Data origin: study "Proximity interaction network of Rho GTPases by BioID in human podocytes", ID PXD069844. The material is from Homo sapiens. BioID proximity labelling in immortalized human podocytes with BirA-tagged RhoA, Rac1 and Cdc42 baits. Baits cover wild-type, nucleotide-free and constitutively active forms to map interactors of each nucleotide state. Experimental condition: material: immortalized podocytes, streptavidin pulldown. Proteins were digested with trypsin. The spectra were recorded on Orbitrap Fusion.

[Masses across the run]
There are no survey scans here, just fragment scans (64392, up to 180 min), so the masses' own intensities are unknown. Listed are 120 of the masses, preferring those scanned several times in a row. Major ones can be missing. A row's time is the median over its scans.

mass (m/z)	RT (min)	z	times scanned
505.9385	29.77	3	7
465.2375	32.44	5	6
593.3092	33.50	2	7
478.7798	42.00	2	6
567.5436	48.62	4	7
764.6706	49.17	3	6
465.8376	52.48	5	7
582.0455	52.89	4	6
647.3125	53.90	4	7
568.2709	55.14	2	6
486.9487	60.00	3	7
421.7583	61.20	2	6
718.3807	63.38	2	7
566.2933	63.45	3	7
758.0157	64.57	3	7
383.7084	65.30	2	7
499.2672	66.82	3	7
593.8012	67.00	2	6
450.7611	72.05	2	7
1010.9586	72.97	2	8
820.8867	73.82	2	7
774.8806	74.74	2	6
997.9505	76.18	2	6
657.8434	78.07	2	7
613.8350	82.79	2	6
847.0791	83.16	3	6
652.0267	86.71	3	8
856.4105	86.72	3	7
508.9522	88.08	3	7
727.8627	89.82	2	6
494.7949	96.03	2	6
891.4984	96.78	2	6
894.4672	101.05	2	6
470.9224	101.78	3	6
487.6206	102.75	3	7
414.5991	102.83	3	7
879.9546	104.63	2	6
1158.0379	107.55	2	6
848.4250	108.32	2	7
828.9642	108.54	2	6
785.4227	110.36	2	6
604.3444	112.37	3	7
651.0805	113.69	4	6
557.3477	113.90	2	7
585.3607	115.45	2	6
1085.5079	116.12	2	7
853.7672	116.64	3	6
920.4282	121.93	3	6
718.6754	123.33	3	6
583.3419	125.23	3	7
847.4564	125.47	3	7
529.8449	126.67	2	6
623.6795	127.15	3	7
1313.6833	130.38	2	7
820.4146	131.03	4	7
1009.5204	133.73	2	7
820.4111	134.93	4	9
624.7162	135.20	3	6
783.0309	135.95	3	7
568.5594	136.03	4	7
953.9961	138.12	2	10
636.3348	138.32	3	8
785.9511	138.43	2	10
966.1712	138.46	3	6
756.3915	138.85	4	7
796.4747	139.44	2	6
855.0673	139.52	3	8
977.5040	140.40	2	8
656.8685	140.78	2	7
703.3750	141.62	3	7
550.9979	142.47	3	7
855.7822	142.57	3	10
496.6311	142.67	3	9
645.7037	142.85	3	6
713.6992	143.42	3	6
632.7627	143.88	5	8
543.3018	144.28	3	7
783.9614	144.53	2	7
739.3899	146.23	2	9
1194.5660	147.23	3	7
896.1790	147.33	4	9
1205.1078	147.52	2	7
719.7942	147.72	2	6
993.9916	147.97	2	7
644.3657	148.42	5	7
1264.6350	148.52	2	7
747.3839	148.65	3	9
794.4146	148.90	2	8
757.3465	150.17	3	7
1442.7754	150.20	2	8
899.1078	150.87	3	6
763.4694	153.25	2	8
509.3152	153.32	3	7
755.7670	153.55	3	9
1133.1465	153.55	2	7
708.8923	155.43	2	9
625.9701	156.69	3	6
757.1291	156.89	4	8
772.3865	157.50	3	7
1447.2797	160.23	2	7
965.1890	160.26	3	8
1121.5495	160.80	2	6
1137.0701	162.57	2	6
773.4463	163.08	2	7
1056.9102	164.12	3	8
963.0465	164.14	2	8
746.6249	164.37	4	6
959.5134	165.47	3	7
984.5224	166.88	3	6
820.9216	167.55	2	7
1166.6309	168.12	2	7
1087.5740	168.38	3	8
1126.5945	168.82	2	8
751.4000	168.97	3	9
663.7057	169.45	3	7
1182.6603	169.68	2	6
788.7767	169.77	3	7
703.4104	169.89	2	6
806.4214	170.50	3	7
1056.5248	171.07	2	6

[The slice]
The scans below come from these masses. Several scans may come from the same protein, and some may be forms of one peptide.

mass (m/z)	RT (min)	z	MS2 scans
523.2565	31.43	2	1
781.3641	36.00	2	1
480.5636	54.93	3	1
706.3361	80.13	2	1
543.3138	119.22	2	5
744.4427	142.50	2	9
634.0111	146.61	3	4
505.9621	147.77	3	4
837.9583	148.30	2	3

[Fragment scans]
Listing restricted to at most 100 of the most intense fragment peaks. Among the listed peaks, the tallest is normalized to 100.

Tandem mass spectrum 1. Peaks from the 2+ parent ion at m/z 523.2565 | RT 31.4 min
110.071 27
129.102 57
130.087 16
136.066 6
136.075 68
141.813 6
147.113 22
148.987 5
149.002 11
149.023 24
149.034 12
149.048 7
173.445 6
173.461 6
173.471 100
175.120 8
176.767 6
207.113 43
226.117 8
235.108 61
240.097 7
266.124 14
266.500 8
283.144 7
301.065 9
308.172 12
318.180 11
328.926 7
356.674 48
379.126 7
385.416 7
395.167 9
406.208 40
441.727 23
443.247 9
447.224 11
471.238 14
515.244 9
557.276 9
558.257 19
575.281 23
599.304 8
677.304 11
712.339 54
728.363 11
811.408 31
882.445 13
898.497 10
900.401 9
Explained peaks:
110.071	immonium H
129.102	y1-H2O
130.087	y1-NH3
136.075	immonium Y
147.113	y1
207.113	a2
235.108	b2
266.124	int. HQ
308.172	int. AVH
318.180	y3
356.674	y6 2+
395.167	int. HQE
406.208	y7 2+
441.727	y8 2+
447.224	y4
471.238	b4
557.276	y5-H2O
558.257	y5-NH3
575.281	y5
599.304	b5
712.339	y6
811.408	y7
882.445	y8
Call: YAVHQEGNK (confidence 0.99)

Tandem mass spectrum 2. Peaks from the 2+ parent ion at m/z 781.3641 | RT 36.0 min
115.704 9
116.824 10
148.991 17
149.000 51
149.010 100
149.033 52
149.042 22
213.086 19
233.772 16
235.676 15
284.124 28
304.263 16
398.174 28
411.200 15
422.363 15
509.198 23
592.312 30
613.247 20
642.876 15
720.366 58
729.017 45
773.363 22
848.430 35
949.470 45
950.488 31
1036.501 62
Explained peaks:
213.086	b2
284.124	b3
398.174	b4
411.200	int. PANQ
509.198	b5-NH3
592.312	y6
613.247	b6
720.366	y8
848.430	y9
949.470	y10
1036.501	y11
Call: DPANQSTQGASTAASR (confidence 0.99)

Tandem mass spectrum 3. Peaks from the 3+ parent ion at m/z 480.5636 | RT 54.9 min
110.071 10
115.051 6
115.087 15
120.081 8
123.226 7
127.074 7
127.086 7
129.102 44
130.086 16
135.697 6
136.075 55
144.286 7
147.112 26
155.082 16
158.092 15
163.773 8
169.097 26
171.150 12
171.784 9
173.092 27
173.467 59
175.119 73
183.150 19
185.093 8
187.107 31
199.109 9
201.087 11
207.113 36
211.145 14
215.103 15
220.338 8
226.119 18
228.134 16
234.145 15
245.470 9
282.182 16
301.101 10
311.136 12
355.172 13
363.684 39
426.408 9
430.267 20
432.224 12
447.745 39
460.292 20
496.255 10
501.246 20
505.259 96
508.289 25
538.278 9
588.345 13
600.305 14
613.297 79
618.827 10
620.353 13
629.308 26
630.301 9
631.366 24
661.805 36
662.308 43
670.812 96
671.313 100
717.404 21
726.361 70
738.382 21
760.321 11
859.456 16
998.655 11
Explained peaks:
136.075	immonium Y
158.092	y1-NH3
175.119	y1
187.107	a2
215.103	b2
447.745	y7 2+
496.255	y8-H2O 2+
505.259	y8 2+
508.289	y4
613.297	y10 2+
661.805	y11-H2O 2+
662.308	y11-H2O 2+ 13C
670.812	y11 2+
671.313	y11 2+ 13C
738.382	y6
Call: VDTDDRTEGYLR (confidence 0.99)

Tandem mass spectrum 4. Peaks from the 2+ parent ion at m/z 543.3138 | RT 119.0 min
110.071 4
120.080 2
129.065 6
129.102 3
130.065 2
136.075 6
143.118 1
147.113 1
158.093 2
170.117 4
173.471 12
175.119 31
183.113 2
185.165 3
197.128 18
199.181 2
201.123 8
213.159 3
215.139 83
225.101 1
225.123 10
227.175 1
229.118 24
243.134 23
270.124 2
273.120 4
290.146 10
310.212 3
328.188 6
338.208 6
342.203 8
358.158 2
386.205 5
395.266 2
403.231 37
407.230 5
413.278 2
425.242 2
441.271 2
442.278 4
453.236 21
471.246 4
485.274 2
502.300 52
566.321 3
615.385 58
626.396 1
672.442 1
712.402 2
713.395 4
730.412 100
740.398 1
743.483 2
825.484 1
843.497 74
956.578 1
Explained peaks:
158.093	y1-NH3
175.119	y1
185.165	int. LV-CO
199.181	int. II-CO
201.123	int. ID-CO
213.159	int. LV
215.139	a2
225.123	b2-H2O
227.175	int. II
229.118	int. ID
243.134	b2
273.120	y2-NH3
290.146	y2
328.188	int. DLV
338.208	b3-H2O
342.203	int. IID
386.205	y3-NH3
403.231	y3
441.271	int. IDLV
453.236	b4-H2O
471.246	b4
485.274	y4-NH3
502.300	y4
566.321	b5-H2O
615.385	y5
712.402	y6-H2O
730.412	y6
825.484	y7-H2O
843.497	y7
956.578	y8
Call: EIIDLVLDR (confidence 0.99)

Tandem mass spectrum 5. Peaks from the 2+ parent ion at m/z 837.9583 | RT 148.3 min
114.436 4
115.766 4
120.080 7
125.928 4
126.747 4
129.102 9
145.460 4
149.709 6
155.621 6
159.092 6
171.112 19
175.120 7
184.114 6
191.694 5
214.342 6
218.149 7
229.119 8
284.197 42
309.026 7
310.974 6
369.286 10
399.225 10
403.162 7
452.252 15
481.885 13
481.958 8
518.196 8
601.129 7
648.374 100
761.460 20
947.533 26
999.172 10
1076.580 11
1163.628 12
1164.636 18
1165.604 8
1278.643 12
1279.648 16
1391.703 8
Explained peaks:
120.080	immonium F
129.102	y1-H2O
159.092	immonium W
171.112	b2
218.149	y2
229.119	int. LD
284.197	b3
399.225	int. GLLD
403.162	int. SEW
452.252	y4
648.374	y6
761.460	y7
947.533	y8
1076.580	y9
1163.628	y10
1278.643	y11
1279.648	y11 13C
1391.703	y12
Call: IGLLDSEWIPVSFAK (confidence 0.99)

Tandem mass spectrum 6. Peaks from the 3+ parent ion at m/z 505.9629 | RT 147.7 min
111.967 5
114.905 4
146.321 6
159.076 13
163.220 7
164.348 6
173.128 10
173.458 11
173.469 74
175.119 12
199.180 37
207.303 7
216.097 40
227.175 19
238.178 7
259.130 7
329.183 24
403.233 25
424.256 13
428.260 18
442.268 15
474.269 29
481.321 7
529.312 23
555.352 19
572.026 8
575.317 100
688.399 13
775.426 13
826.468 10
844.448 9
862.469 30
Explained peaks:
175.119	y1
199.180	a2
216.097	int. SQ
227.175	b2
329.183	int. ISQ
403.233	y3
424.256	b4-H2O
442.268	b4
474.269	y4
555.352	b5
575.317	y5
688.399	y6
775.426	y7
844.448	y8-H2O
862.469	y8
Call: LISQIVSSITAS[Formyl]LR (confidence 0.90)

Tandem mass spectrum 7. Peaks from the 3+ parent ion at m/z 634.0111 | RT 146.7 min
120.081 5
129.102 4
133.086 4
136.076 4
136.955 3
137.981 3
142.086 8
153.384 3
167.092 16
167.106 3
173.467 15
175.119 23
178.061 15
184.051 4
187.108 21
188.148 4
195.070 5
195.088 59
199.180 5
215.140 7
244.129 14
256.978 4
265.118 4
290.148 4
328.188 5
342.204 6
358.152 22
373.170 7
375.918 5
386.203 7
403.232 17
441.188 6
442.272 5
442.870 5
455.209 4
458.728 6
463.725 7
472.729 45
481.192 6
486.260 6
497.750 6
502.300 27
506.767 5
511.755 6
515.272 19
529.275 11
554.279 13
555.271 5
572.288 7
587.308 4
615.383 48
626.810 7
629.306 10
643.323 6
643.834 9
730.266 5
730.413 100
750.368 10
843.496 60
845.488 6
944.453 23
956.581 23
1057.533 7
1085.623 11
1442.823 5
Compared with scan 4, this peptide measures about 814.40 Da heavier. Shared peaks include scan 4's y1, y2, y3, y4, y5, y6, y7 and y8. Shifted by that mass: scan 4's b2 to 1057.533 (b9 here).
Explained peaks:
136.076	immonium Y
167.092	a2
175.119	y1
195.088	b2
215.140	int. TI
244.129	int. GK[Carboxymethyl]
265.118	int. YT
290.148	y2
328.188	int. DLV
342.204	int. IID
358.152	b3
373.170	int. GK[Carboxymethyl]E
386.203	y3-NH3
403.232	y3
441.188	b4-H2O
463.725	b8-H2O 2+
472.729	b8 2+
486.260	int. IGK[Carboxymethyl]E
502.300	y4
529.275	b9 2+
554.279	b5-H2O
572.288	b5
615.383	y5
629.306	b6
643.323	b11 2+
730.413	y6
843.496	y7
944.453	b8
956.581	y8
1057.533	b9
1085.623	y9
Call: GHYTIGK[Carboxymethyl]EIIDLVLDR (confidence 0.75)

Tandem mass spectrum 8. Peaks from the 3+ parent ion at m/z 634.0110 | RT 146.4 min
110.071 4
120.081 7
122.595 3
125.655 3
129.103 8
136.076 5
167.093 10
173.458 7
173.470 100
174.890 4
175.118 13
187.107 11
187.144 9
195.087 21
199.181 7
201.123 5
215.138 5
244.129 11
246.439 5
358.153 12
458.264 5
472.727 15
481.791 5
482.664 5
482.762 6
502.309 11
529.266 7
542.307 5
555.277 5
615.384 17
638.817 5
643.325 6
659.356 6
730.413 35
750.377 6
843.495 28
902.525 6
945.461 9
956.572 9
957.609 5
Explained peaks:
110.071	immonium H
136.076	immonium Y
167.093	a2
175.118	y1
187.144	int. TI-CO
195.087	b2
215.138	int. TI
244.129	int. GK[Carboxymethyl]
358.153	b3
458.264	int. TIGK[Carboxymethyl]
472.727	b8 2+
529.266	b9 2+
615.384	y5
643.325	b11 2+
730.413	y6
843.495	y7
956.572	y8
Call: GHYTIGK[Carboxymethyl]EIIDLVLDR (confidence 0.35)

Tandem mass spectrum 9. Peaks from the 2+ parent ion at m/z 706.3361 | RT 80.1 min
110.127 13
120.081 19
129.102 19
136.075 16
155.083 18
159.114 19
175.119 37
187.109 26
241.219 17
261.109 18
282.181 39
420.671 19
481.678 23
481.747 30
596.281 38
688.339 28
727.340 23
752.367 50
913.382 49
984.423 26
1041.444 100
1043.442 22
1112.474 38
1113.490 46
Explained peaks:
136.075	immonium Y
159.114	a2
175.119	y1
187.109	b2
282.181	b3-H2O
596.281	y6
752.367	y8
913.382	y9
984.423	y10
1041.444	y11
1112.474	y12
Call: VSLAGAC[Carboxymethyl]GVGGYGSR (confidence 0.99)

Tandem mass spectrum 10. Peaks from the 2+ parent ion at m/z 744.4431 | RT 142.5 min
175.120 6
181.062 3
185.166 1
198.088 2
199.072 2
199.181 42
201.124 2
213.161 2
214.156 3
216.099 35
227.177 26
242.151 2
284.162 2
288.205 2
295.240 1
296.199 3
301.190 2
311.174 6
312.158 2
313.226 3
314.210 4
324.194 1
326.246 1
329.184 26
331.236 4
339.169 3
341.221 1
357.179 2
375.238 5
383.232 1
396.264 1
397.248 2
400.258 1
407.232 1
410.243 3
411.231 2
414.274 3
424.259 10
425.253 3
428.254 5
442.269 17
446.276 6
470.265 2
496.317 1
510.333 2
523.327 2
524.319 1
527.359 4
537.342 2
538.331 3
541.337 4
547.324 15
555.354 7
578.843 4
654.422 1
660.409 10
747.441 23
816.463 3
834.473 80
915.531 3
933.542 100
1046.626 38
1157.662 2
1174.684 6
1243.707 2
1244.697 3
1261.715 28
Relative to scan 6, the neutral mass is about 28.00 Da lighter. Recurring here: that scan's b2, b4, b5 and y1. Moved by the same mass: that scan's y3 to 375.238, y4 to 446.276, y5 to 547.324, y6 to 660.409, y7 to 747.441.
Explained peaks:
175.120	y1
185.166	int. IV-CO
198.088	int. SQ-H2O
199.181	a2
201.124	int. IS
213.161	int. IV
214.156	int. QI-CO
216.099	int. SQ
227.177	b2
242.151	int. QI
288.205	y2
296.199	b3-H2O
311.174	int. ISQ-H2O
314.210	b3
329.184	int. ISQ
341.221	int. QIV
375.238	y3
414.274	a4
424.259	b4-H2O
428.254	int. SQIV
442.269	b4
446.276	y4
527.359	a5
537.342	b5-H2O
538.331	b5-NH3
547.324	y5
555.354	b5
578.843	y11-H2O 2+
654.422	b6
660.409	y6
747.441	y7
816.463	y8-H2O
834.473	y8
915.531	y9-H2O
933.542	y9
1046.626	y10
1157.662	y11-NH3
1174.684	y11
1243.707	y12-H2O
1244.697	y12-NH3
1261.715	y12
Call: LISQIVSSITASLR (confidence 0.99)

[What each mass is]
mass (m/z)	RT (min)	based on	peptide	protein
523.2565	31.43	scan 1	YAVHQEGNK	CCT8
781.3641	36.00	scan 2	DPANQSTQGASTAASR	ARHGAP31
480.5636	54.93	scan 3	VDTDDRTEGYLR	SLC39A6
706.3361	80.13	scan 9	VSLAGAC[Carboxymethyl]GVGGYGSR	KRT5 (or a close relative), a contaminant
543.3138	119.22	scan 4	EIIDLVLDR	TUBA1B (or a close relative)
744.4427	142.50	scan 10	LISQIVSSITASLR	TUBA1B (or a close relative)
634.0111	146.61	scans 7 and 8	GHYTIGK[Carboxymethyl]EIIDLVLDR (uncertain)	TUBA1B (or a close relative), if the peptide is right
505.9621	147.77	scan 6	LISQIVSSITAS[Formyl]LR	TUBA1B (or a close relative)
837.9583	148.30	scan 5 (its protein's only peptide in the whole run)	IGLLDSEWIPVSFAK	AMIGO2 (rests on one peptide)

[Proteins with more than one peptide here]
- Scans 4, 6 and 10: 2 peptides of Tubulin alpha-1B chain (TUBA1B, P68363). These scans cover residues 113-121 and 230-243 of its 451 residues. Each could also come from a close relative. Scans 7 and 8 may belong here too.